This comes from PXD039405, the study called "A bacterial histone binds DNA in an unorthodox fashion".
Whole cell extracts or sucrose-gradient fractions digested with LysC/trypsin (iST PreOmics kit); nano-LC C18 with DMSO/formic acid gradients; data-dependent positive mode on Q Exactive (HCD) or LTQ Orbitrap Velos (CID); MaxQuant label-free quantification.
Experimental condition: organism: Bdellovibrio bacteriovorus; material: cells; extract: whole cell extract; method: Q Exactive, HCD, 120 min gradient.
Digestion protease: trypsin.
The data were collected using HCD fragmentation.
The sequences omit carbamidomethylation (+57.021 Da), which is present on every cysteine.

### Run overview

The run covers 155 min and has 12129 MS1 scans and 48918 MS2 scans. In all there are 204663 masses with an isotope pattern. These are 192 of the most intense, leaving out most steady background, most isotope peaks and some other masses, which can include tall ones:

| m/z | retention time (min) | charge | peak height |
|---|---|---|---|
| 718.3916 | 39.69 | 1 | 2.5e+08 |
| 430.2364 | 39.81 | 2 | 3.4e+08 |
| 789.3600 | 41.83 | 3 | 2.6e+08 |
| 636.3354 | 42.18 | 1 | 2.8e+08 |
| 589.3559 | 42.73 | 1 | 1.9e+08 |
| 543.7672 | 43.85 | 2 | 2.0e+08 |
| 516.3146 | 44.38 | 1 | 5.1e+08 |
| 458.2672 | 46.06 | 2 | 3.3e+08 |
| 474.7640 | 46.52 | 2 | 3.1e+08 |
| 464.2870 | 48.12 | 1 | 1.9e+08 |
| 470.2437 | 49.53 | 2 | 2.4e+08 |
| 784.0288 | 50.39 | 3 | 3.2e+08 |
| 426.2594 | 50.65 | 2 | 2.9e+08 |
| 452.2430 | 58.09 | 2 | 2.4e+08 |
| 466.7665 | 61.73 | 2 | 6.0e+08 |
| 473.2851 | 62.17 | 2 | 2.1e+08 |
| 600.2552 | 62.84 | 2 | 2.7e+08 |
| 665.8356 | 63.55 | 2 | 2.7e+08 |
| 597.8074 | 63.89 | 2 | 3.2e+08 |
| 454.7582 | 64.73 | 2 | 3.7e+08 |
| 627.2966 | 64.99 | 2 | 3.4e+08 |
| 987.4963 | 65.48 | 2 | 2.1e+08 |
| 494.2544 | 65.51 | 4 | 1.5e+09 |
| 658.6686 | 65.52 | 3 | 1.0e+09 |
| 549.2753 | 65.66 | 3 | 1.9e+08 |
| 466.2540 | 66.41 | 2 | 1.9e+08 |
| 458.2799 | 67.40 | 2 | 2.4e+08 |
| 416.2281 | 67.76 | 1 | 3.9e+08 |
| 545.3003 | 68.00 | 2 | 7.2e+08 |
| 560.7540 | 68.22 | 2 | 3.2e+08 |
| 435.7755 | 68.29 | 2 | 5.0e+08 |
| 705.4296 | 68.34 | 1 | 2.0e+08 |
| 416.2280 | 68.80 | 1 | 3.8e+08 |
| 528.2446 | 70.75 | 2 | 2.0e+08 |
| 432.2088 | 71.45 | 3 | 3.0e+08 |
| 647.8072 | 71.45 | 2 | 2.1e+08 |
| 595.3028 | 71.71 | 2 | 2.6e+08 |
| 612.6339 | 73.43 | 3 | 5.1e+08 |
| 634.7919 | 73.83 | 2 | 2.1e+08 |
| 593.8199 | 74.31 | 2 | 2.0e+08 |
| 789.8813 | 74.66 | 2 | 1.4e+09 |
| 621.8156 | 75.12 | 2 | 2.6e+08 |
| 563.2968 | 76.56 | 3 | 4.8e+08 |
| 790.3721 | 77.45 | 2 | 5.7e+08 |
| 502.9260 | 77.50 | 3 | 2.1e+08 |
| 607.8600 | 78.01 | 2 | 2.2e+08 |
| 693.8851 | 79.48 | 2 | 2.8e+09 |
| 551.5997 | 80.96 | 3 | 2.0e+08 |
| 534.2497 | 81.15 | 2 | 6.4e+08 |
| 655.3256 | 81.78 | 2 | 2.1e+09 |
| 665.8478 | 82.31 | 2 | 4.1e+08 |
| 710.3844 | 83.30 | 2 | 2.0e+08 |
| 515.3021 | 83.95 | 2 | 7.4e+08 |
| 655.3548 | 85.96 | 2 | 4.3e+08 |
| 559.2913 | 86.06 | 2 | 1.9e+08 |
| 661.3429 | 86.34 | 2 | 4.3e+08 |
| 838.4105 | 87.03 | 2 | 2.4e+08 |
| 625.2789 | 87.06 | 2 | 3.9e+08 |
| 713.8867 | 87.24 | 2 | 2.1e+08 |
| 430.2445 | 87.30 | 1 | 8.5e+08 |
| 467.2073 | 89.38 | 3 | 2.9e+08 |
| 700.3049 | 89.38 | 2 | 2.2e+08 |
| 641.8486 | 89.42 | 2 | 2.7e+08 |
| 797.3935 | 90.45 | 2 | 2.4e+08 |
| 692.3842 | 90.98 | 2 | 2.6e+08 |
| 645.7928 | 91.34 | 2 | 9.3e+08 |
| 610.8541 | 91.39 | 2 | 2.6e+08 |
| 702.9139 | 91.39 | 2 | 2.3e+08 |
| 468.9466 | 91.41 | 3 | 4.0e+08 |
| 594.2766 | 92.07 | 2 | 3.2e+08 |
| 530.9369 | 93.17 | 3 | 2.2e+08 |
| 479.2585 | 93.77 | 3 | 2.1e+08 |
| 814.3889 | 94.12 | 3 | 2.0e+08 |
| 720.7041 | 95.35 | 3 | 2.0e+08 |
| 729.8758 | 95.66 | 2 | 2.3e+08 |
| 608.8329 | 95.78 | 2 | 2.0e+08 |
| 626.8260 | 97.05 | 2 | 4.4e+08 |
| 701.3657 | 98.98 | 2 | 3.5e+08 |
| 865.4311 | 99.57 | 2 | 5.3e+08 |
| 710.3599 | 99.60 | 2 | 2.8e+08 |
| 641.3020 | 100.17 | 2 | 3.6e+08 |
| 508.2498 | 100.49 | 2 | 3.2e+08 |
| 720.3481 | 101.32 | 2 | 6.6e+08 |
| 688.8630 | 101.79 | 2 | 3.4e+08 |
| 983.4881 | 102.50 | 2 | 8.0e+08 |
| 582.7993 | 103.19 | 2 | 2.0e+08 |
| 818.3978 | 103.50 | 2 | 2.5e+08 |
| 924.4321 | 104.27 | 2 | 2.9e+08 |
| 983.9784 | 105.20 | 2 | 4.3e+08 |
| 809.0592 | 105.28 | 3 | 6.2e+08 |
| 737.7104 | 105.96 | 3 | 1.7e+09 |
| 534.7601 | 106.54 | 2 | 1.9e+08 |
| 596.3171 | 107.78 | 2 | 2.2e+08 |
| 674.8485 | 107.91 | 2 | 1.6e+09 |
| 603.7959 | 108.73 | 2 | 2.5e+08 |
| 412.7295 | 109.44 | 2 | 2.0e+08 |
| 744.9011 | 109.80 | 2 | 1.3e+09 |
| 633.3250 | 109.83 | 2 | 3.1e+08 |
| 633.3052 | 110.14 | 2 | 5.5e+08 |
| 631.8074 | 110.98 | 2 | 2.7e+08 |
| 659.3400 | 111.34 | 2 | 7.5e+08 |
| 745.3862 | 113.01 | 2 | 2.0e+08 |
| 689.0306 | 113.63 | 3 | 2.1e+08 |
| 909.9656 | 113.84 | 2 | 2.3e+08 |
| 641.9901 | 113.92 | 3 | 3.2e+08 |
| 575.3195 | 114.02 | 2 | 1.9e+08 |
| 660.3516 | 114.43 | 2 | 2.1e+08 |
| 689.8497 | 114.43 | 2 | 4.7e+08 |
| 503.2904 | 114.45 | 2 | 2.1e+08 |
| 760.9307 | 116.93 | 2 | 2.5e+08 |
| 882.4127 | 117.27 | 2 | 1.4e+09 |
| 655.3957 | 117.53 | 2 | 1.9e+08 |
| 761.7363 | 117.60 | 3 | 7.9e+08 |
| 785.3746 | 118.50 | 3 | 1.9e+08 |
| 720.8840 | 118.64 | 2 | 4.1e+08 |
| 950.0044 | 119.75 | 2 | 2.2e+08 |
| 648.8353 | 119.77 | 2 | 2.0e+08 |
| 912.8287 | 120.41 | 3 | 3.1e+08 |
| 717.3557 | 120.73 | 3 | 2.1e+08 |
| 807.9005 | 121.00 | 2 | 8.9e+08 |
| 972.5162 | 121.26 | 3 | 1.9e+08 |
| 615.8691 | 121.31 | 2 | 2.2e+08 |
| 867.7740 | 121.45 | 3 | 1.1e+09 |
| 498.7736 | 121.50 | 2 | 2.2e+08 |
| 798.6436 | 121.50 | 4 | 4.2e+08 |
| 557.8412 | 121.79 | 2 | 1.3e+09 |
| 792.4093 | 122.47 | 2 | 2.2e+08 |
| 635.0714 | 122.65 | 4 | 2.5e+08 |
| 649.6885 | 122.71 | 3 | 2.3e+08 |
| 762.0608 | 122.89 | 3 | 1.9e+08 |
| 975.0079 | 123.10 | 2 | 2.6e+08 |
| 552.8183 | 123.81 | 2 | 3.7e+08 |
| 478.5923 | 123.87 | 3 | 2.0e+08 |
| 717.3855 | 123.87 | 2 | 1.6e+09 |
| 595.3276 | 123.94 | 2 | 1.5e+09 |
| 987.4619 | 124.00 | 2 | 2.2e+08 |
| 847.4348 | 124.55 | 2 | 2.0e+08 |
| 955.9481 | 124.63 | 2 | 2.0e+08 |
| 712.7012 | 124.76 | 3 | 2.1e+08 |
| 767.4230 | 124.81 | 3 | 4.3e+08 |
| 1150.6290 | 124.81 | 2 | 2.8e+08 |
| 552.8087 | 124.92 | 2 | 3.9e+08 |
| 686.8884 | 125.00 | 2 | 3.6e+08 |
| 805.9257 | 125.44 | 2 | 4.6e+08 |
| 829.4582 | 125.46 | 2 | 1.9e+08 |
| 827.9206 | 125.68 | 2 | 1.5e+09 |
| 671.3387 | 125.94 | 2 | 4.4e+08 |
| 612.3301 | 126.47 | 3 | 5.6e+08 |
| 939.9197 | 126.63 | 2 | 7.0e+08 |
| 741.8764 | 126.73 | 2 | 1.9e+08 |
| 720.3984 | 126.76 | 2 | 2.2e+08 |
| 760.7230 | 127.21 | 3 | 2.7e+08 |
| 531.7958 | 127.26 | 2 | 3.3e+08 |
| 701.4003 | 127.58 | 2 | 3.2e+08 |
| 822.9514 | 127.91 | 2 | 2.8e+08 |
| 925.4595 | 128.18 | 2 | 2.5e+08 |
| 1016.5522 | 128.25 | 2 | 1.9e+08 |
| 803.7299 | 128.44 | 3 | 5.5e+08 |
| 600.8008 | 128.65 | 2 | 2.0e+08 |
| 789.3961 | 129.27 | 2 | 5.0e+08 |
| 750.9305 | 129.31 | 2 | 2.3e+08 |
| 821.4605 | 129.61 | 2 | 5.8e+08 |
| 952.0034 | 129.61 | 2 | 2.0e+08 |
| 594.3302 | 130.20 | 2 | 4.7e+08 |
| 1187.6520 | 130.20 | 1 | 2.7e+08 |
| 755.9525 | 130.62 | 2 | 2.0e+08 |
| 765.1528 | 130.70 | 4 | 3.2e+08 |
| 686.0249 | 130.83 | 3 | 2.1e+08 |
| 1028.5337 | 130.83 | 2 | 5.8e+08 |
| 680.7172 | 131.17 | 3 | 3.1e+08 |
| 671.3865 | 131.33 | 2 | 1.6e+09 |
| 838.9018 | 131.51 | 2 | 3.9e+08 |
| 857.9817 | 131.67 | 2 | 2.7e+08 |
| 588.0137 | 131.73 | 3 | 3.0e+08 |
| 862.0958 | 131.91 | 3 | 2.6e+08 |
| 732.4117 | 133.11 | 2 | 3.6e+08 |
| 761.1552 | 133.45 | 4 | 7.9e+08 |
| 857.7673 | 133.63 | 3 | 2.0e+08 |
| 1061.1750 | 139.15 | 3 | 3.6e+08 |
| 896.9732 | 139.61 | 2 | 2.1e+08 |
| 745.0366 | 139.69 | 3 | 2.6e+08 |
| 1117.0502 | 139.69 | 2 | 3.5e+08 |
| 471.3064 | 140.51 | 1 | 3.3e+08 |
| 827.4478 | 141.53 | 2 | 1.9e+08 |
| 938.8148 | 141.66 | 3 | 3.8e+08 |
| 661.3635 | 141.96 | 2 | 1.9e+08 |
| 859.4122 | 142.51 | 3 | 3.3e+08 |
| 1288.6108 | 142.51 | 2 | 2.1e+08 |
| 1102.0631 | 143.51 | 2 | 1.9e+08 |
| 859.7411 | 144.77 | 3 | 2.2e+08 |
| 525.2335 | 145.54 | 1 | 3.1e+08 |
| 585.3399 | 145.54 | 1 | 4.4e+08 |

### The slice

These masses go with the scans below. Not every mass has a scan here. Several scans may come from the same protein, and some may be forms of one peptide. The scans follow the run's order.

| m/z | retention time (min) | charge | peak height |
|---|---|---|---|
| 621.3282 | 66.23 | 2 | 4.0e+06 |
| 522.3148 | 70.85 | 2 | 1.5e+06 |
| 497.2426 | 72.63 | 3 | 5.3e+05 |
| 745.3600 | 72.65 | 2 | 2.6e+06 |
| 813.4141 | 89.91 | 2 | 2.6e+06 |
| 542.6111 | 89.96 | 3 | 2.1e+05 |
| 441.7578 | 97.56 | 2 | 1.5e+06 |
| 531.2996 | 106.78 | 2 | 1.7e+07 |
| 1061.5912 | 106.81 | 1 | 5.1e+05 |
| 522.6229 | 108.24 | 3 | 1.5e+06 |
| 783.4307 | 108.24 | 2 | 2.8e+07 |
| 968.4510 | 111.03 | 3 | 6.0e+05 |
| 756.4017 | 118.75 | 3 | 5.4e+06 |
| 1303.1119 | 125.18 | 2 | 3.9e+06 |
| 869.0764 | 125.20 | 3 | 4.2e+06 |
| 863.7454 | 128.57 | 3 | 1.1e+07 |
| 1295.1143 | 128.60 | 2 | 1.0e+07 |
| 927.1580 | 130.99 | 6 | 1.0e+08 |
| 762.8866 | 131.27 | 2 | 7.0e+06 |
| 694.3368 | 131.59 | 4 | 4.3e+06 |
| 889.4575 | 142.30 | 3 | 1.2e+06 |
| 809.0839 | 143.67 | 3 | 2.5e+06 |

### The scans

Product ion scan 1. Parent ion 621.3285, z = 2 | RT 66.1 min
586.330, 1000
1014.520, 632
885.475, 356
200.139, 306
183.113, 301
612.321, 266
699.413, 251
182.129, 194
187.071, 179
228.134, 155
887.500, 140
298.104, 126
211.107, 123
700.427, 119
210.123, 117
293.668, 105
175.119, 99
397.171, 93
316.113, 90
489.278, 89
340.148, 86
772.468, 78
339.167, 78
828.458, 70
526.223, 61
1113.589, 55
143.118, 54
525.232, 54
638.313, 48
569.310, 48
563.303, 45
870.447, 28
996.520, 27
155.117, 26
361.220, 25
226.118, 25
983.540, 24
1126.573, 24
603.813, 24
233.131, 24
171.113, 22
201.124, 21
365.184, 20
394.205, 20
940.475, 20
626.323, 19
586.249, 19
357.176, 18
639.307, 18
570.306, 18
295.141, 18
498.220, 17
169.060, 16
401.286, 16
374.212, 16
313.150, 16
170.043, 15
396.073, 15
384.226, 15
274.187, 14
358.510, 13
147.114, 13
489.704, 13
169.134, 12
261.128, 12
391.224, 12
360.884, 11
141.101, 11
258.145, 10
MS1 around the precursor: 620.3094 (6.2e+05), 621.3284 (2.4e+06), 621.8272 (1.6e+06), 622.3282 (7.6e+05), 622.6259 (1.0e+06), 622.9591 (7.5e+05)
Assignments: y1 +R (175.119) | y2 +V (274.187) | y3 +S (361.220) | y5 +GA (489.278) | y6 +P (586.330) | y6 2+ (293.668) | y7 +L (699.413) | y8 +E (828.458) | y9 +G (885.475) | y10 +E (1014.520) | y11 +V (1113.589) | b2 +QV (228.134) | b3 +E (357.176) | b2-H2O (210.123) | b2-NH3 (211.107) | b3-H2O (339.167) | b3-NH3 (340.148) | b4-NH3 (397.171) | b5-H2O (525.232) | b6-H2O (638.313) | a2 (200.139) | p-H2O 2+ (612.321) | internal EG-H2O (169.060) | internal EG (187.071) | internal PGA (226.118) | internal ASV (258.145) | internal EGE-H2O (298.104) | internal PGAS (313.150) | internal EGE (316.113)
Assignment: QVEGELPGASVR (confidence 0.99)
Source protein: ABC-type multidrug transport system substrate-binding protein (Bd1770, Q6MM72)

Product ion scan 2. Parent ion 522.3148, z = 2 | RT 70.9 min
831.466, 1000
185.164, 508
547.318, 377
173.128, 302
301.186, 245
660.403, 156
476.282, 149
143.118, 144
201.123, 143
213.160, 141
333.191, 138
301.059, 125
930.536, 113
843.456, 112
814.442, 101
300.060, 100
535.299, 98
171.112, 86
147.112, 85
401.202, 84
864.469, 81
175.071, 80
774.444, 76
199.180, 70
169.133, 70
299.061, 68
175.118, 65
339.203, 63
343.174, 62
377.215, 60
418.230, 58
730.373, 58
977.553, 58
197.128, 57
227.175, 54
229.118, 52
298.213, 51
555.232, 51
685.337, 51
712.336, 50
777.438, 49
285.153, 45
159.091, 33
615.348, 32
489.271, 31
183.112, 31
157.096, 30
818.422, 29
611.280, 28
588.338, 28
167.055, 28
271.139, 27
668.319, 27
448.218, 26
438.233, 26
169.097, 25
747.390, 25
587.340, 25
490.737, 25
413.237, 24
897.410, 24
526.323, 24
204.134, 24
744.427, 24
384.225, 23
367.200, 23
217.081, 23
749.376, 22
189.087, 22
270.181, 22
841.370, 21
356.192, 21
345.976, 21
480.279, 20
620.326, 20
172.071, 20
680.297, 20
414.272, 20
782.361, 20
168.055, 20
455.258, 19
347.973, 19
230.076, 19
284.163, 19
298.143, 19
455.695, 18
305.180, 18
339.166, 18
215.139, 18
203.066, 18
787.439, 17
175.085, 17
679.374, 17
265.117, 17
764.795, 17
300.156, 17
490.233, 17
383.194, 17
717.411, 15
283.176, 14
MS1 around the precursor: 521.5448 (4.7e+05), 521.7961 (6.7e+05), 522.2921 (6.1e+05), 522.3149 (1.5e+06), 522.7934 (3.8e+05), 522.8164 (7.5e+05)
Assignments: y1 +R (175.118) | y3 +TT (377.215) | y4 +V (476.282) | y5 +A (547.318) | y6 +L (660.403) | y7 +N (774.444) | y8 +G (831.466) | y9 +V (930.536) | b2 +LV (213.160) | b3 +G (270.181) | b4 +N (384.225) | y8-NH3 (814.442) | b4-NH3 (367.200) | b5-NH3 (480.279) | a2 (185.164) | internal AV-CO (143.118) | internal VG (157.096) | internal AV (171.112) | internal GN (172.071) | internal VT-CO (173.128) | internal VT-H2O (183.112) | internal VT (201.123) | internal VGN (271.139) | internal GNL (285.153) | internal GNLA (356.192)
Assignment: LVGNLAVTTR (confidence 0.99)
Source protein: ABC-type multidrug transport system substrate-binding protein (Bd1770, Q6MM72)
Apparently also in the isolation window: IIAVEPAESPVLSGGKPGPHK (4+), giving y1 (147.112) | b2 (227.175) | b3 (298.213) | b5 (526.323) | y5 (535.299) | y8 (777.438) | y9 (864.469) | y10 (977.553)

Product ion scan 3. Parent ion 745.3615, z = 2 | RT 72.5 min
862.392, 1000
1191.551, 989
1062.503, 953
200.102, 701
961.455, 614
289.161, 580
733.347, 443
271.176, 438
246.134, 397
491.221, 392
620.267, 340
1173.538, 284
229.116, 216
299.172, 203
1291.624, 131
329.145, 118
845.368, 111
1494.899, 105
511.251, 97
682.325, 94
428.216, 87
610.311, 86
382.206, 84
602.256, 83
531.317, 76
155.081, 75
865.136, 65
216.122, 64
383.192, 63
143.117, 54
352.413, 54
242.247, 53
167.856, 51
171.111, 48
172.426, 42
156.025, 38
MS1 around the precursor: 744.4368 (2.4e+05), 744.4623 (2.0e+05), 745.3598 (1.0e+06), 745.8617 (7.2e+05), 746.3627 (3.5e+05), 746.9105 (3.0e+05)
Assignments: y2 +NR (289.161) | y4 +SD (491.221) | y5 +E (620.267) | y6 +L (733.347) | y7 +E (862.392) | y8 +V (961.455) | y9 +T (1062.503) | y10 +E (1191.551) | b3 +AGA (200.102) | b4 +V (299.172) | b5 +E (428.216) | y5-H2O (602.256) | y7-NH3 (845.368) | y10-H2O (1173.538) | b6-H2O (511.251) | b7-H2O (610.311) | a4 (271.176) | internal AV-CO (143.117) | internal AV (171.111) | internal VE (229.116)
Assignment: AGAVETVELESDNR (confidence 0.99)
Source protein: ABC-type multidrug transport system substrate-binding protein (Bd1770, Q6MM72)

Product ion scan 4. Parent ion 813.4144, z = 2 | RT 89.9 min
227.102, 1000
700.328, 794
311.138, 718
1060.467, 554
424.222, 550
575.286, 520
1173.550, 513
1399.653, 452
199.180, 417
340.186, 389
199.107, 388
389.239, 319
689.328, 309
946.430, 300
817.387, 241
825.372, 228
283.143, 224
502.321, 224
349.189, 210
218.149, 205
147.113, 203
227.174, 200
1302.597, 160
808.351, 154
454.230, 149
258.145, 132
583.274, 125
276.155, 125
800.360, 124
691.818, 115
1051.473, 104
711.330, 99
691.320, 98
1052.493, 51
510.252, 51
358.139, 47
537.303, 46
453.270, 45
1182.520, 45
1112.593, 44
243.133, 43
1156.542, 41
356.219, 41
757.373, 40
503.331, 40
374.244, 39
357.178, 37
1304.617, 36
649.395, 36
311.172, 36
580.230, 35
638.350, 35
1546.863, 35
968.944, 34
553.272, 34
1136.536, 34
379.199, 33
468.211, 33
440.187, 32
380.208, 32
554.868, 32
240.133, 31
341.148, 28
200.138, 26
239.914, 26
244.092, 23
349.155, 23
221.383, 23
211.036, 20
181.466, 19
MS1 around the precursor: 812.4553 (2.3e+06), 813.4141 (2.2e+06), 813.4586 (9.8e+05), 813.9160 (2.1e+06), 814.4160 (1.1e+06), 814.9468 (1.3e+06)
Assignments: y1 +K (147.113) | y2 +A (218.149) | y3 +M (349.189) | y5 +PE (575.286) | y6 +N (689.328) | y7 +Q (817.387) | y8 +E (946.430) | y9 +N (1060.467) | y10 +L (1173.550) | y11 +E (1302.597) | y12 +P (1399.653) | y12 2+ (700.328) | b2 +IL (227.174) | b4 +PE (453.270) | y2-H2O (200.138) | y7-NH3 (800.360) | y12-H2O 2+ (691.320) | y12-NH3 2+ (691.818) | a2 (199.180) | internal PE-CO (199.107) | internal PE (227.102) | internal EL (243.133) | internal NE (244.092) | internal LPE (340.186) | internal NPE (341.148) | internal ELN (357.178) | internal PELN (454.230) | internal PELNE (583.274) | internal PELNEQ (711.330)
Assignment: ILPELNEQNPEMAK (confidence 0.99)
Source protein: ABC-type multidrug transport system substrate-binding protein (Bd1770, Q6MM72)

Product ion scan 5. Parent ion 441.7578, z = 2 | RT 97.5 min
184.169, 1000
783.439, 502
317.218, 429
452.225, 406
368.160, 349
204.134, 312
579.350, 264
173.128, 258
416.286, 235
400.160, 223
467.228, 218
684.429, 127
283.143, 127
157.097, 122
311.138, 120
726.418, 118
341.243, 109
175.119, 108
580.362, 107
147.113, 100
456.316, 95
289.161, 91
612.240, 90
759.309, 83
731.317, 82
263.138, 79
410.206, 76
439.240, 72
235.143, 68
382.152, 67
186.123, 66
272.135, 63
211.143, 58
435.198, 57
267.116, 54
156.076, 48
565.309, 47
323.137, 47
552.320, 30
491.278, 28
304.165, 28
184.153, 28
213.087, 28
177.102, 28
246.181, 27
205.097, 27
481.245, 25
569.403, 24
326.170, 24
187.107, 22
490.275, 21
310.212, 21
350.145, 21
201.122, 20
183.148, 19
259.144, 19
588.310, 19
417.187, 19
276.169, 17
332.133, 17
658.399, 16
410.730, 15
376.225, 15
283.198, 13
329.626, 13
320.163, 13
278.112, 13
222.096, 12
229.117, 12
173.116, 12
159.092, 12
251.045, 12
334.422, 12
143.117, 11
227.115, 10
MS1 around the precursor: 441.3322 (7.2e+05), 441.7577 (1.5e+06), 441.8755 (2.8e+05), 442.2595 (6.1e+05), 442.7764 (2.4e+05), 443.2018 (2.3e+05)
Assignments: y1 +K (147.113) | y2 +G (204.134) | y3 +L (317.218) | y4 +V (416.286) | y5 +Y (579.350) | y6 +F (726.418) | y7 +G (783.439) | b2 +VG (157.097) | b3 +F (304.165) | b4 +Y (467.228) | y2-H2O (186.123) | y2-NH3 (187.107) | a3 (276.169) | internal GFY (368.160) | internal YVL (376.225) | internal FYV (410.206)
Assignment: VGFYVLGK (confidence 0.99)
Source protein: ABC-type multidrug transport system substrate-binding protein (Bd1770, Q6MM72)
Apparently also in the isolation window: DFHPDFIYNR (3+), giving y1 (175.119) | y2 (289.161) | b3 (400.160) | y3 (452.225) | y4 (565.309) | b5 (612.240) | b6 (759.309)

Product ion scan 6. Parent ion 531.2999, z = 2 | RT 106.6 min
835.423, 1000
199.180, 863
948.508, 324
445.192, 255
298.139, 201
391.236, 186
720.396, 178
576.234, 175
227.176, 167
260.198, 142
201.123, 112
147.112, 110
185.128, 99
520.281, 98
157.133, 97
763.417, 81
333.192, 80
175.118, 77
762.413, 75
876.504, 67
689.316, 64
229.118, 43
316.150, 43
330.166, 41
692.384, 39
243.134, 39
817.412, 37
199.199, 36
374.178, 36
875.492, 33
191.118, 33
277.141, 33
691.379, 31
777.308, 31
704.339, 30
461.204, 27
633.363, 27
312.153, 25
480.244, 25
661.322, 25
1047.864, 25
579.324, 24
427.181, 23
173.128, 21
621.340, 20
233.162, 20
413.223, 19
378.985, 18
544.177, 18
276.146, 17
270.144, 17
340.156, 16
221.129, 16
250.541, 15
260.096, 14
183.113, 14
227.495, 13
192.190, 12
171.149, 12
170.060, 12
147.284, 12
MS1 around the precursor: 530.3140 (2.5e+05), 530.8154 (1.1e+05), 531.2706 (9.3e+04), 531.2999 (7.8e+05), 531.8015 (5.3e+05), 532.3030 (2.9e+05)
Assignments: y1 +K (147.112) | y2 +L (260.198) | y3 +M (391.236) | y4 +E (520.281) | y5 +L (633.363) | y6 +S (720.396) | y7 +D (835.423) | y8 +I (948.508) | b2 +II (227.176) | y7-H2O (817.412) | a2 (199.180) | internal SL-CO (173.128) | internal SL-H2O (183.113) | internal SL (201.123) | internal ID (229.118) | internal LE (243.134) | internal IDS-H2O (298.139) | internal SLE-H2O (312.153) | internal IDS (316.150) | internal SLE (330.166) | internal DSLE (445.192) | internal SLEM (461.204)
Assignment: IIDSLEMLK (confidence 0.99)
Source protein: Propionyl-CoA carboxylase beta chain (pccB, Q6MGR4)

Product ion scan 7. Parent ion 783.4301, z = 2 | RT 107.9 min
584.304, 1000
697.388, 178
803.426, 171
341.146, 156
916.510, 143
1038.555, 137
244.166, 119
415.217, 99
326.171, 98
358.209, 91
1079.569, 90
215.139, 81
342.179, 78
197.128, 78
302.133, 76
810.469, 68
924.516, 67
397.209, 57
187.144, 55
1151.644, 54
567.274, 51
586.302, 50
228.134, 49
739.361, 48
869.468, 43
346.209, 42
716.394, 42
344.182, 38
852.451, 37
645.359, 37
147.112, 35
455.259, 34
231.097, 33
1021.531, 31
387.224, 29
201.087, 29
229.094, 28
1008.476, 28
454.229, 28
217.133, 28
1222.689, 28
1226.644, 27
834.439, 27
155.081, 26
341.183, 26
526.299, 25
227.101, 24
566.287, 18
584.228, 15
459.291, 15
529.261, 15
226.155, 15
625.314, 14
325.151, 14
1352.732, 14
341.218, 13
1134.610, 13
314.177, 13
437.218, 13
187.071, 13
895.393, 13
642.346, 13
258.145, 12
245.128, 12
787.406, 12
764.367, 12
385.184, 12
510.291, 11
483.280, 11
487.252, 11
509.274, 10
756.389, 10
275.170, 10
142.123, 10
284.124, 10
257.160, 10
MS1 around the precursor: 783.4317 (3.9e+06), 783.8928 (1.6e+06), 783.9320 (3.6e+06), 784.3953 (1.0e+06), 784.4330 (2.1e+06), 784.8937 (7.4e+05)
Assignments: y1 +K (147.112) | y2 +P (244.166) | y3 +N (358.209) | y4 +E (487.252) | y5 +P (584.304) | y6 +I (697.388) | y7 +L (810.469) | y8 +N (924.516) | y9 +N (1038.555) | y10 +L (1151.644) | y11 +A (1222.689) | b2 +LT (215.139) | b3 +E (344.182) | b4 +A (415.217) | b6 +LN (642.346) | b7 +N (756.389) | b8 +L (869.468) | y2-H2O (226.155) | y3-NH3 (341.183) | y5-NH3 (567.274) | y9-NH3 (1021.531) | y10-NH3 (1134.610) | b2-H2O (197.128) | b3-H2O (326.171) | b4-H2O (397.209) | b5-H2O (510.291) | b6-NH3 (625.314) | b7-NH3 (739.361) | b8-NH3 (852.451) | a2 (187.144) | a4 (387.224) | internal EA (201.087) | internal PE (227.101) | internal LN (228.134) | internal NN (229.094) | internal TE (231.097) | internal TEA-H2O (284.124) | internal TEA (302.133) | internal NLI (341.218) | internal LNN (342.179) | internal IPEN (454.229) | internal LNNL (455.259)
Assignment: LTEALNNLIPENPK (confidence 0.99)
Source protein: Propionyl-CoA carboxylase beta chain (pccB, Q6MGR4)
Apparently also in the isolation window: GEGPFYLSAGEIAQK (2+), giving b2 (187.071) | y2 (275.170) | b4 (341.146) | y3 (346.209) | y4 (459.291) | y6 (645.359) | y7 (716.394) | b7 (764.367) | y8 (803.426) | y9 (916.510) | y10 (1079.569) | y11 (1226.644)

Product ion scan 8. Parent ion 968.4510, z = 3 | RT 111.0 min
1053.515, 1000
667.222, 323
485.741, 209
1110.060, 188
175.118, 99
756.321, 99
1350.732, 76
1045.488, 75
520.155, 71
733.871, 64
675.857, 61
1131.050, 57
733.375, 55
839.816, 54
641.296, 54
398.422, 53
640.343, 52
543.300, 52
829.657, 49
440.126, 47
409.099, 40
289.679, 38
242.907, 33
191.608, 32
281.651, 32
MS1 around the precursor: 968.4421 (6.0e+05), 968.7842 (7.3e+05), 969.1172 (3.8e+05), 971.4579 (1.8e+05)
Assignments: y1 +R (175.118) | y4 +RPD (543.300) | y8 2+ (485.741) | y11 2+ +PVL (640.343) | y12 2+ +A (675.857) | y13 2+ +D (733.375) | y19 2+ (1053.515) | y20 2+ +L (1110.060) | y5-NH3 (641.296) | b4-H2O (520.155) | b5-H2O (667.222) | y13 2+ 13C (733.871)
Assignment: EM[+15.9949]M[+15.9949]NFLPSNNLDDAPVLPTNDRPDR (confidence 0.90)
Source protein: Propionyl-CoA carboxylase beta chain (pccB, Q6MGR4)

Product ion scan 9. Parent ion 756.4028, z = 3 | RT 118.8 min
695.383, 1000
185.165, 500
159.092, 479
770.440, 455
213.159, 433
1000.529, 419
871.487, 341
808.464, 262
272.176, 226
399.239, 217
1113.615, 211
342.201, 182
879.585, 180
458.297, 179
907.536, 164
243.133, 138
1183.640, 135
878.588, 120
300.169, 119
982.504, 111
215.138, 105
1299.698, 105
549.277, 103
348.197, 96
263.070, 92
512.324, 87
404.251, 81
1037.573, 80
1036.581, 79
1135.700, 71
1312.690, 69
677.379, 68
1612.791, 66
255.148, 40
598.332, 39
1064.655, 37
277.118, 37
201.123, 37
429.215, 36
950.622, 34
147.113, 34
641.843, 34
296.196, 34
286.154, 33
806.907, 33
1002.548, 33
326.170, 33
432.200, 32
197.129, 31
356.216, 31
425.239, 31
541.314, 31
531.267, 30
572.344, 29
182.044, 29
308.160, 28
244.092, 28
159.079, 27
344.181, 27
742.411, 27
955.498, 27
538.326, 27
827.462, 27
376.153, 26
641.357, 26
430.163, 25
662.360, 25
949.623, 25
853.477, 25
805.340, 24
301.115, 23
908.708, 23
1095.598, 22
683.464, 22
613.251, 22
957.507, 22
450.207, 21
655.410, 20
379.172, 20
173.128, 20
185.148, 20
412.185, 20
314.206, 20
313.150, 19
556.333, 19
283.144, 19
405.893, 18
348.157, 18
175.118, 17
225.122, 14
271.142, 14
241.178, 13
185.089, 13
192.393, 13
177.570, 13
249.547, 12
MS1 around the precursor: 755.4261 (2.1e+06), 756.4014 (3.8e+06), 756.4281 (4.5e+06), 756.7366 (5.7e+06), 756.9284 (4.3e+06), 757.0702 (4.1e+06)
Assignments: y1 +K (147.113) | y4 +SAV (404.251) | y5 +H (541.314) | y6 +G (598.332) | y7 +P (695.383) | y7 2+ (348.197) | y8 +I (808.464) | y9 +V (907.536) | y10 +E (1036.581) | y11 +F (1183.640) | y12 +E (1312.690) | y15 +GNE (1612.791) | y15 2+ (806.907) | b2 +VL (213.159) | b3 +E (342.201) | b5 +LT (556.333) | b6 +V (655.410) | b9 +GNE (955.498) | y7-H2O (677.379) | b5-H2O (538.326) | a2 (185.165) | a3 (314.206) | internal VGN (271.142) | internal GNE (301.115) | internal ELT-H2O (326.170) | internal ELT (344.181) | internal LEL (356.216) | internal PGHS (379.172) | internal PGHSA (450.207) | internal PGHSAV (549.277)
Assignment: VLELTVGNEEFEVIPGHSAVK (confidence 0.99)
Source protein: ABC-type multidrug transport system substrate-binding protein (Bd1770, Q6MM72)

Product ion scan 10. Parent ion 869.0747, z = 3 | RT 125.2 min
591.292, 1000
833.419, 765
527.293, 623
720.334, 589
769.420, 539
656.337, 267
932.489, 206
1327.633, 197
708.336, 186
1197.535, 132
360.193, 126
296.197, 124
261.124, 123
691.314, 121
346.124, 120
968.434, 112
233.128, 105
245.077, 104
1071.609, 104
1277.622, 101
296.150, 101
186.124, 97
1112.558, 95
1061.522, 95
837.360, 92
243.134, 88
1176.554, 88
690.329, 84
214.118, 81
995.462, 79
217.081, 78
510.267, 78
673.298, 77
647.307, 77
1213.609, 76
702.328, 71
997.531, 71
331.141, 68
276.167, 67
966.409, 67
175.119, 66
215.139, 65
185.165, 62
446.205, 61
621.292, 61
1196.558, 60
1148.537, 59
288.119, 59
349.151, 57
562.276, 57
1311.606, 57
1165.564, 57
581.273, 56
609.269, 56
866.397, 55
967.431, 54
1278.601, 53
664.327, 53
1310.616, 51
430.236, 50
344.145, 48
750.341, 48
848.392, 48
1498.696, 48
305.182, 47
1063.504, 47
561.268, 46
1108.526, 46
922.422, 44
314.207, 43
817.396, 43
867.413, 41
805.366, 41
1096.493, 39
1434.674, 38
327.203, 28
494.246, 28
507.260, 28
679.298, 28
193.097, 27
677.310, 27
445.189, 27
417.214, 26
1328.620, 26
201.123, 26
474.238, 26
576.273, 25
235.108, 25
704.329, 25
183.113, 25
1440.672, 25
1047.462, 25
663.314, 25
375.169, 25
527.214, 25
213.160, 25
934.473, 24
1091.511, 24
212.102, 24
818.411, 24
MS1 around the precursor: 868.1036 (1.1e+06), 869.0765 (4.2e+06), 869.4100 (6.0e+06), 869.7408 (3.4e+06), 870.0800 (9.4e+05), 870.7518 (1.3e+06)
Assignments: y1 +R (175.119) | y2 +T (276.167) | y3 2+ +M[+15.9949] (212.102) | y4 +A (494.246) | y5 +P (591.292) | y5 2+ (296.150) | y6 +E (720.334) | y7 +I (833.419) | y7 2+ (417.214) | y8 +V (932.489) | y9 +E (1061.522) | y10 +D (1176.554) | y11 +T (1277.622) | y12 +Y (1440.672) | b2 +FS (235.108) | b3 +N (349.151) | b4 +P (446.205) | b5 +Y (609.269) | b6 +V (708.336) | b8 +SA (866.397) | b9 +E (995.462) | b10 +L (1108.526) | b11 +G (1165.564) | b12 +Y (1328.620) | y5-CH4SO (527.293) | y6-CH4SO (656.337) | y6-H2O (702.328) | y7-CH4SO (769.420) | y9-CH4SO (997.531) | y10-CH4SO (1112.558) | y11-CH4SO (1213.609) | b3-H2O (331.141) | b6-H2O (690.329) | b6-NH3 (691.314) | b8-H2O (848.392) | b10-NH3 (1091.511) | b11-NH3 (1148.537) | b12-H2O (1310.616) | b12-NH3 (1311.606) | a5 (581.273) | internal VI-CO (185.165) | internal VI (213.160) | internal EL-CO (215.139) | internal TD (217.081) | internal PY-CO (233.128) | internal EL (243.134) | internal DE (245.077) | internal PY (261.124) | internal SAE (288.119) | internal DEV (344.145) | internal TDE (346.124) | internal PYV (360.193) | internal NPY (375.169) | internal NPYV (474.238) | internal PYVSAE (647.307)
Assignment: FSNPYVSAELGYTDEVIEPAM[+15.9949]TR (confidence 0.99)
Source protein: Propionyl-CoA carboxylase beta chain (pccB, Q6MGR4)

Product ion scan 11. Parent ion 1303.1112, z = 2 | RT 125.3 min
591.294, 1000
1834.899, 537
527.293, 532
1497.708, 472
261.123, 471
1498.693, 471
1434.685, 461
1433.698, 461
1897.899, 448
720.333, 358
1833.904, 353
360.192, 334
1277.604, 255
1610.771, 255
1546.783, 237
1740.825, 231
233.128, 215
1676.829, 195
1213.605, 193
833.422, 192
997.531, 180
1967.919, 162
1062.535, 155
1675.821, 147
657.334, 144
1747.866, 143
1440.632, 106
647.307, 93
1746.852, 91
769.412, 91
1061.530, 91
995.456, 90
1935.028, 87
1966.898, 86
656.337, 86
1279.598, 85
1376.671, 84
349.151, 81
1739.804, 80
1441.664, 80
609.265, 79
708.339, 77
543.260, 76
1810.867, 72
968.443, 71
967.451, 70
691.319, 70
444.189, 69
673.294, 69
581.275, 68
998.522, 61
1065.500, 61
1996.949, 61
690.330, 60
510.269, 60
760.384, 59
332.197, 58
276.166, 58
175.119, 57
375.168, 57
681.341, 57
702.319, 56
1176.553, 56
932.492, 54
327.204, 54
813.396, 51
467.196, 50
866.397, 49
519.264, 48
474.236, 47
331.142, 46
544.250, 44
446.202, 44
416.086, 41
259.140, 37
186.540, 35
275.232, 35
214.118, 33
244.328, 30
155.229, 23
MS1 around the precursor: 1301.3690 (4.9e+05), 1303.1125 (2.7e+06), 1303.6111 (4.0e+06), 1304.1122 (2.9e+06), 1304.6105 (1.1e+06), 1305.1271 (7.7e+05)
Same neutral mass as scan 10, in a different charge state and at about the same time. Recurring here: that scan's y2, y5, y6, y7, y8, y9, y10 and y11.
Assignments: y1 +R (175.119) | y2 +T (276.166) | y5 +PAM[+15.9949] (591.294) | y6 +E (720.333) | y7 +I (833.422) | y8 +V (932.492) | y9 +E (1061.530) | y10 +D (1176.553) | y11 +T (1277.604) | y13 +GY (1497.708) | y14 +L (1610.771) | y15 +E (1739.804) | y16 +A (1810.867) | y17 +S (1897.899) | y18 +V (1996.949) | b3 +FSN (349.151) | b4 +P (446.202) | b5 +Y (609.265) | b6 +V (708.339) | b8 +SA (866.397) | b9 +E (995.456) | y2-NH3 (259.140) | y5-CH4SO (527.293) | y6-CH4SO (656.337) | y6-H2O (702.319) | y9-CH4SO (997.531) | y11-CH4SO (1213.605) | y12-CH4SO (1376.671) | y13-CH4SO (1433.698) | y14-CH4SO (1546.783) | y15-CH4SO (1675.821) | y16-CH4SO (1746.852) | b3-H2O (331.142) | b6-H2O (690.330) | b6-NH3 (691.319) | a5 (581.275) | a9 (967.451) | internal PYV (360.192) | internal NPY (375.168) | internal NPYV (474.236) | internal PYVSAE (647.307) | y15-CH4SO 13C (1676.829) | y16-CH4SO 13C (1747.866)
Assignment: FSNPYVSAELGYTDEVIEPAM[+15.9949]TR (confidence 0.99)
Source protein: Propionyl-CoA carboxylase beta chain (pccB, Q6MGR4)

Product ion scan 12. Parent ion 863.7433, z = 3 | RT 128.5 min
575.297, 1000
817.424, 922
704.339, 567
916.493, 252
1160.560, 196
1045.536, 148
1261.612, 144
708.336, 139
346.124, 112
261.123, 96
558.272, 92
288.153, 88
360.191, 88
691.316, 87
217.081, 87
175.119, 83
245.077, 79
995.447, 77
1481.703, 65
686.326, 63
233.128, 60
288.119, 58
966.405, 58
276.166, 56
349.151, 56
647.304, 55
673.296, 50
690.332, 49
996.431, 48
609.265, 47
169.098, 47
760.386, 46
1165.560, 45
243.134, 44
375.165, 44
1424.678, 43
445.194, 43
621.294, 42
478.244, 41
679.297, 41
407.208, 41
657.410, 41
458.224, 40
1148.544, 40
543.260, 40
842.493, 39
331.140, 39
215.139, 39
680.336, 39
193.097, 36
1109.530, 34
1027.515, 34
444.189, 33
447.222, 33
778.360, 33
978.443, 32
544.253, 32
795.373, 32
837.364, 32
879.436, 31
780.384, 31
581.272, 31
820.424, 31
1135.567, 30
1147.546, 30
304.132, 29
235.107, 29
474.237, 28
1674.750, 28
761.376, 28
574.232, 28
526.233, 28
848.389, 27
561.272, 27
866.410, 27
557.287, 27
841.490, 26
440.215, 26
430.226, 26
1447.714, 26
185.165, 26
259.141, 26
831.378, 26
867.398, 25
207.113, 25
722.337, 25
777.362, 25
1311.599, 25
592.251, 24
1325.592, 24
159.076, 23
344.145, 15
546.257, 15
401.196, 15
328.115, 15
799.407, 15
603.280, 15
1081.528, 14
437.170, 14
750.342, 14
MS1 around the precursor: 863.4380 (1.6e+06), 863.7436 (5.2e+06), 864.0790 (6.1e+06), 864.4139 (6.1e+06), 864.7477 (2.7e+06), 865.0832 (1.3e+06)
Relative to scan 10, this peptide measures about 15.99 Da lighter. Recurring here: scan 10's b3, b5, b6, b8, b9, b11, y1 and y2. Shifted by that mass, divided by the ion's charge: that scan's y4 to 478.244, y5 to 575.297, y5 2+ to 288.153, y6 to 704.339, y7 to 817.424.
Assignments: y1 +R (175.119) | y2 +T (276.166) | y3 +M (407.208) | y4 +A (478.244) | y5 +P (575.297) | y5 2+ (288.153) | y6 +E (704.339) | y7 +I (817.424) | y8 +V (916.493) | y9 +E (1045.536) | y10 +D (1160.560) | y11 +T (1261.612) | y12 +Y (1424.678) | y13 +G (1481.703) | b2 +FS (235.107) | b3 +N (349.151) | b5 +PY (609.265) | b6 +V (708.336) | b7 +S (795.373) | b8 +A (866.410) | b9 +E (995.447) | b11 +LG (1165.560) | y2-NH3 (259.141) | y5-H2O (557.287) | y5-NH3 (558.272) | y6-H2O (686.326) | y7-H2O (799.407) | y9-H2O (1027.515) | b3-H2O (331.140) | b6-H2O (690.332) | b6-NH3 (691.316) | b7-H2O (777.362) | b8-H2O (848.389) | b11-H2O (1147.546) | b12-NH3 (1311.599) | a2 (207.113) | a5 (581.272) | a6 (680.336) | internal SA (159.076) | internal PA (169.098) | internal EL-CO (215.139) | internal TD (217.081) | internal PY-CO (233.128) | internal EL (243.134) | internal DE (245.077) | internal PY (261.123) | internal SAE (288.119) | internal AMT (304.132) | internal TDE-H2O (328.115) | internal DEV (344.145) | internal TDE (346.124) | internal PYV (360.191) | internal NPY (375.165) | internal GYTD (437.170) | internal TDEV (445.194) | internal PYVS (447.222) | internal NPYV (474.237) | internal PYVSAE (647.304) | b11-H2O 13C (1148.544)
Assignment: FSNPYVSAELGYTDEVIEPAMTR (confidence 0.99)
Source protein: Propionyl-CoA carboxylase beta chain (pccB, Q6MGR4)

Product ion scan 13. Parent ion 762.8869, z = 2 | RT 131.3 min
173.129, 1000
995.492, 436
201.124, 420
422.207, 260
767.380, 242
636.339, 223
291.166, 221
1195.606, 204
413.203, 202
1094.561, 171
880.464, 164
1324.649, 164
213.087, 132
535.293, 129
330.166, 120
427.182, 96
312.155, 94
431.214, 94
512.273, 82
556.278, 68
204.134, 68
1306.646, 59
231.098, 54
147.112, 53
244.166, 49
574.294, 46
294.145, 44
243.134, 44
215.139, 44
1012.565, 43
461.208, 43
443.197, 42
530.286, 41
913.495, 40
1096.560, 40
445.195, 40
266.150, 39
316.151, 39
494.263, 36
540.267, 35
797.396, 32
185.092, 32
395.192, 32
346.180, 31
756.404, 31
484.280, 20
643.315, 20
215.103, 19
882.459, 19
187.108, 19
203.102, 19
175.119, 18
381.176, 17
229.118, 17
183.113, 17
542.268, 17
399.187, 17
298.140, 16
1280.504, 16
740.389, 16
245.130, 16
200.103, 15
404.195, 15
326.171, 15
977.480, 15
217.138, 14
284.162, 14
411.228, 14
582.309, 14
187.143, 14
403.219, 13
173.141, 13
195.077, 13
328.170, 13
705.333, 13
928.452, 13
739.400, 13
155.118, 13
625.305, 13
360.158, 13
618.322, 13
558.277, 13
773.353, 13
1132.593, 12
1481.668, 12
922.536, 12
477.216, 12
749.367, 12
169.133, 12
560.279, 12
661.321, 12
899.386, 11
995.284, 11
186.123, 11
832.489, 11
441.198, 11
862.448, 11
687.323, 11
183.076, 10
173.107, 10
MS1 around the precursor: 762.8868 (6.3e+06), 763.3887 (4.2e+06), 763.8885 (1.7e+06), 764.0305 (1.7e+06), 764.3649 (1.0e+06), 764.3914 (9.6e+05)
Assignments: y1 +K (147.112) | y2 +G (204.134) | y3 +S (291.166) | y4 +M (422.207) | y5 +L (535.293) | y6 +T (636.339) | y7 +M (767.380) | y8 +L (880.464) | y9 +D (995.492) | y10 +V (1094.561) | y11 +T (1195.606) | y12 +E (1324.649) | b2 +SI (201.124) | b3 +E (330.166) | b4 +T (431.214) | b5 +V (530.286) | y2-H2O (186.123) | y2-NH3 (187.108) | y4-H2O (404.195) | y6-H2O (618.322) | y7-H2O (749.367) | y8-H2O (862.448) | y9-H2O (977.480) | y12-H2O (1306.646) | b2-H2O (183.113) | b3-H2O (312.155) | b4-H2O (413.203) | b5-H2O (512.273) | b7-H2O (740.389) | a2 (173.129) | a4 (403.219) | internal TL-CO (187.143) | internal ET-CO (203.102) | internal ET-H2O (213.087) | internal VD (215.103) | internal TL (215.139) | internal LM-CO (217.138) | internal DL (229.118) | internal ET (231.098) | internal IE (243.134) | internal LM (245.130) | internal TVD-H2O (298.140) | internal TVD (316.151) | internal LMT-H2O (328.170) | internal LMT (346.180) | internal DLM (360.158) | internal ETVD (445.195) | internal DLMT (461.208)
Assignment: SIETVDLMTLMSGK (confidence 0.99)
Source protein: ABC-type multidrug transport system substrate-binding protein (Bd1770, Q6MM72)

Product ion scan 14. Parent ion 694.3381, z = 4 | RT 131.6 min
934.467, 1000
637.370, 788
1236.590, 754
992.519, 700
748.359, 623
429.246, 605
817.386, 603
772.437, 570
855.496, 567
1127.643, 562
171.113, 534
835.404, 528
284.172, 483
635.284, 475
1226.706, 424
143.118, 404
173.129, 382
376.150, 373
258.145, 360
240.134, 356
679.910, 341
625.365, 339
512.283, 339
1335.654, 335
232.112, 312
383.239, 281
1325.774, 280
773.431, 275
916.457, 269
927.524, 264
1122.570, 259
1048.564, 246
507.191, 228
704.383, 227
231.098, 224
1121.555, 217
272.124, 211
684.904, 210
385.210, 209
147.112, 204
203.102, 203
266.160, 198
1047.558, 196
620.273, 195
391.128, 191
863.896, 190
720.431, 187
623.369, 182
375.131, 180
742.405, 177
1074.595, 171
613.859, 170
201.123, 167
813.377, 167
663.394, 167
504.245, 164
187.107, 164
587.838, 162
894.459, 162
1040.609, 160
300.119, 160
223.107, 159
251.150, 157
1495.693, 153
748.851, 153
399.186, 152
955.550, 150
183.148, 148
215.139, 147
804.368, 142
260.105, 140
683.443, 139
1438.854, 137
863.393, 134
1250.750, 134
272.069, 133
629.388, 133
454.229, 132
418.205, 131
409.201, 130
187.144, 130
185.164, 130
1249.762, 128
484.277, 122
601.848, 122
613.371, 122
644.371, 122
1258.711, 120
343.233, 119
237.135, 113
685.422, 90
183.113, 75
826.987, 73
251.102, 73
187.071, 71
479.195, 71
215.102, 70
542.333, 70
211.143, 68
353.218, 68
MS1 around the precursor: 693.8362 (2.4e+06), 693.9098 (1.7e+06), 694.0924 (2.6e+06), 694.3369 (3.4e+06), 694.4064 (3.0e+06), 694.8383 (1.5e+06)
Assignments: y1 +K (147.112) | y2 +H (284.172) | y3 +V (383.239) | y4 +E (512.283) | y5 +L (625.365) | y6 +F (772.437) | y8 +GY (992.519) | y9 +E (1121.555) | y10 +D (1236.590) | y11 +V (1335.654) | y12 +C (1495.693) | y14 2+ +TE (863.393) | b4 (504.245) | b5 +M (635.284) | b6 +I (748.359) | b7 +S (835.404) | b7 2+ (418.205) | b8 +V (934.467) | b9 +I (1047.558) | y2-H2O (266.160) | y13-NH3 2+ (804.368) | b7-H2O (817.386) | b7-H2O 2+ (409.201) | b8-H2O (916.457) | internal CVD (375.131) | internal PYD (376.150) | internal TEC (391.128) | internal PYDM (507.191) | internal PYDMI (620.273) | y14 2+ 13C (863.896) | b9 13C (1048.564)
Assignment: KPYDMISVITECVDEGYFLEVHK as its M+2 isotope (confidence 0.70) / KPYDMLSVITECVDEGYFLEVHK as its M+2 isotope (confidence 0.25)
I/L variants: identical fragment masses.
Source protein: Propionyl-CoA carboxylase beta chain (pccB, Q6MGR4)

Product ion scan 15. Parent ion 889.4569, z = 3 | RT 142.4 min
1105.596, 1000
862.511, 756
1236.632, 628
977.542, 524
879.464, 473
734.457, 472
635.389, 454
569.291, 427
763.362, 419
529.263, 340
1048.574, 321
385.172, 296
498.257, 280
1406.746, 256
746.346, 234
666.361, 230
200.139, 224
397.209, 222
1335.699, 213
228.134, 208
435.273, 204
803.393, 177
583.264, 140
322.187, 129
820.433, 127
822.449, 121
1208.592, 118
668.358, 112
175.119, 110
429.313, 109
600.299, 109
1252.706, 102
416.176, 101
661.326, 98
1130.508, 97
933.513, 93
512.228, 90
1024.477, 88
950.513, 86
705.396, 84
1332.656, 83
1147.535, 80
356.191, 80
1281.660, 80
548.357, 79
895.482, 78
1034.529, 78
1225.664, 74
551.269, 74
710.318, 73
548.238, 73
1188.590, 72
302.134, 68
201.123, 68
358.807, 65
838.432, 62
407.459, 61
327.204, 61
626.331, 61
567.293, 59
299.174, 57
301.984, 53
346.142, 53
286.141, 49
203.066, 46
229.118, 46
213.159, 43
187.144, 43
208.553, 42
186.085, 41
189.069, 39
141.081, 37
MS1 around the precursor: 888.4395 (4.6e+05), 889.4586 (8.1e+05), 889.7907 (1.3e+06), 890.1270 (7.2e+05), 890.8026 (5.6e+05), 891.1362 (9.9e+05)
Assignments: y1 +R (175.119) | y2 +F (322.187) | y3 +I (435.273) | y4 +I (548.357) | y5 +S (635.389) | y6 +V (734.457) | y8 +GA (862.511) | y9 +D (977.542) | y10 +A (1048.574) | y11 +G (1105.596) | y12 +M (1236.632) | y13 +V (1335.699) | y13 2+ (668.358) | y14 +A (1406.746) | b2 +SD (203.066) | b3 +V (302.134) | b4 +N (416.176) | b5 +L (529.263) | b6 +A (600.299) | b7 +Y (763.362) | b11 (1147.535) | y25-NH3 2+ (1281.660) | b5-NH3 (512.228) | b6-NH3 (583.264) | b7-NH3 (746.346) | b11-NH3 (1130.508) | internal MG (189.069) | internal NL-CO (200.139) | internal SI (201.123) | internal NL (228.134) | internal NLA (299.174) | internal VNL (327.204) | internal PSAE (385.172) | internal PSAEI (498.257) | internal PSAEIA (569.291)
Assignment: SDVNLAYPSAEIAVMGADGAVSIIFR (confidence 0.99)
Source protein: Propionyl-CoA carboxylase beta chain (pccB, Q6MGR4)

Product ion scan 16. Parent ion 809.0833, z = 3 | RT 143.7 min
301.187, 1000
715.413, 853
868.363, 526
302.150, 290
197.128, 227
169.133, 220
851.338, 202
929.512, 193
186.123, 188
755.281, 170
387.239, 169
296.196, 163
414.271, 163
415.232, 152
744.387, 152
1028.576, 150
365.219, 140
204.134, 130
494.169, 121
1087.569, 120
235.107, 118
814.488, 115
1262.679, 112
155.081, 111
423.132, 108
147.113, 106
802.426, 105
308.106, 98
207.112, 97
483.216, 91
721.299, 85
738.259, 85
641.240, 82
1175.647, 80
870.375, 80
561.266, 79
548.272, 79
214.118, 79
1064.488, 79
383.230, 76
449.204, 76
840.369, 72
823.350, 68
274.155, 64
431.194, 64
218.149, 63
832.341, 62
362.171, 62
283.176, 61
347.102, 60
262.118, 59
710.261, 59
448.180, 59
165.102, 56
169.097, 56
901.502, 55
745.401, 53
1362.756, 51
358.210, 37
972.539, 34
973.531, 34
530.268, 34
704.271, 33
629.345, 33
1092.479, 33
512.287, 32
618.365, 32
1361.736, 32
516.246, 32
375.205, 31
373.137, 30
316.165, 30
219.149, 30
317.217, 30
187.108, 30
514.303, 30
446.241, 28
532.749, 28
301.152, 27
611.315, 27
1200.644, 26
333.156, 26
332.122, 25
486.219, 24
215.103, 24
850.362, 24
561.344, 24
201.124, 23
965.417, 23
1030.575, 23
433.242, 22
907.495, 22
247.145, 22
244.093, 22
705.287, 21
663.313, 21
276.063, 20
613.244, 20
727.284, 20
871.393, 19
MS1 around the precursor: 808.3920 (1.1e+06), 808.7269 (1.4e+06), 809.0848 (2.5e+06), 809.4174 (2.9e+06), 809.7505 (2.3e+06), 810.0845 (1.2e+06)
Assignments: y1 +K (147.113) | y2 +G (204.134) | y3 +P (301.187) | y4 +L (414.271) | y5 +F (561.344) | y6 +G (618.365) | y7 +P (715.413) | y7 2+ (358.210) | y8 +V (814.488) | y9 +D (929.512) | y10 +V (1028.576) | y11 +F (1175.647) | y12 +S (1262.679) | y13 +V (1361.736) | b2 +FC (308.106) | b3 +D (423.132) | b4 +A (494.169) | b5 +F (641.240) | b6 +N (755.281) | b7 +I (868.363) | b8 +P (965.417) | b9 +V (1064.488) | y2-H2O (186.123) | y2-NH3 (187.108) | y3-H2O (283.176) | b6-NH3 (738.259) | b7-H2O (850.362) | b7-NH3 (851.338) | a5 (613.244) | a6 (727.284) | a7 (840.369) | internal PG (155.081) | internal PV-CO (169.133) | internal PV (197.128) | internal SF-CO (207.112) | internal VD (215.103) | internal FV-CO (219.149) | internal SF (235.107) | internal FV (247.145) | internal FN (262.118) | internal CD (276.063) | internal PVV (296.196) | internal PGF (302.150) | internal AFN (333.156) | internal CDA (347.102) | internal FVD (362.171) | internal FNI (375.205) | internal PVVS (383.230) | internal PGFL (415.232) | internal VVSF (433.242) | internal AFNI (446.241) | internal DAFN (448.180) | internal SFVD (449.204) | internal PGFLP (512.287)
Assignment: FCDAFNIPVVSFVDVPGFLPGK (confidence 0.99)
Source protein: Propionyl-CoA carboxylase beta chain (pccB, Q6MGR4)

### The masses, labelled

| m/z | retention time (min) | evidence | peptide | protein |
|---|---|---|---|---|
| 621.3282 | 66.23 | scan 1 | QVEGELPGASVR | ABC-type multidrug transport system substrate-binding protein (Q6MM72) |
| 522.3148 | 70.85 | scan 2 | LVGNLAVTTR | ABC-type multidrug transport system substrate-binding protein (Q6MM72) |
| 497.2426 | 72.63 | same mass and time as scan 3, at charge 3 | AGAVETVELESDNR | ABC-type multidrug transport system substrate-binding protein (Q6MM72) |
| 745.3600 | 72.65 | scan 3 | AGAVETVELESDNR | ABC-type multidrug transport system substrate-binding protein (Q6MM72) |
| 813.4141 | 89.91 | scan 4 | ILPELNEQNPEMAK | ABC-type multidrug transport system substrate-binding protein (Q6MM72) |
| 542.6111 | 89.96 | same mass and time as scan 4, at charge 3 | ILPELNEQNPEMAK | ABC-type multidrug transport system substrate-binding protein (Q6MM72) |
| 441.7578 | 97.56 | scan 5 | VGFYVLGK | ABC-type multidrug transport system substrate-binding protein (Q6MM72) |
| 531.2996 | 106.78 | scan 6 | IIDSLEMLK | pccB |
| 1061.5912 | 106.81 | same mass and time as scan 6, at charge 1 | IIDSLEMLK | pccB |
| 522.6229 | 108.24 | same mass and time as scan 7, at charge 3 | LTEALNNLIPENPK | pccB |
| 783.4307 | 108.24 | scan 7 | LTEALNNLIPENPK | pccB |
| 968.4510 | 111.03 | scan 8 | EM[+15.9949]M[+15.9949]NFLPSNNLDDAPVLPTNDRPDR | pccB |
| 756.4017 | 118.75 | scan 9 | VLELTVGNEEFEVIPGHSAVK | ABC-type multidrug transport system substrate-binding protein (Q6MM72) |
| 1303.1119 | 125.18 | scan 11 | FSNPYVSAELGYTDEVIEPAM[+15.9949]TR | pccB |
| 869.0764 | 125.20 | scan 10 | FSNPYVSAELGYTDEVIEPAM[+15.9949]TR | pccB |
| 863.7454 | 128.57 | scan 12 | FSNPYVSAELGYTDEVIEPAMTR | pccB |
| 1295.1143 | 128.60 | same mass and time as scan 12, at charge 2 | FSNPYVSAELGYTDEVIEPAMTR | pccB |
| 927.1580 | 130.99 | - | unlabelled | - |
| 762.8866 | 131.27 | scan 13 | SIETVDLMTLMSGK | ABC-type multidrug transport system substrate-binding protein (Q6MM72) |
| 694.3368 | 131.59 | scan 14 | KPYDMISVITECVDEGYFLEVHK as its M+2 isotope (I or L uncertain) | pccB |
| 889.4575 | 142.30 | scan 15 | SDVNLAYPSAEIAVMGADGAVSIIFR | pccB |
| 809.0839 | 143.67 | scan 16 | FCDAFNIPVVSFVDVPGFLPGK | pccB |

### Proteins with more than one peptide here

- Scans 1, 2, 3, 4, 5, 9 and 13: 7 peptides of ABC-type multidrug transport system substrate-binding protein (Bd1770, Q6MM72). These scans cover residues 67-80, 83-90, 113-147, 216-225, 230-243 and 265-276 of its 317 residues.
- Scans 6, 7, 8, 10, 11, 12, 14, 15 and 16: 7 peptides of Propionyl-CoA carboxylase beta chain (pccB, Q6MGR4). These scans cover residues 248-309, 355-376, 424-449, 473-495 and 498-506 of its 522 residues.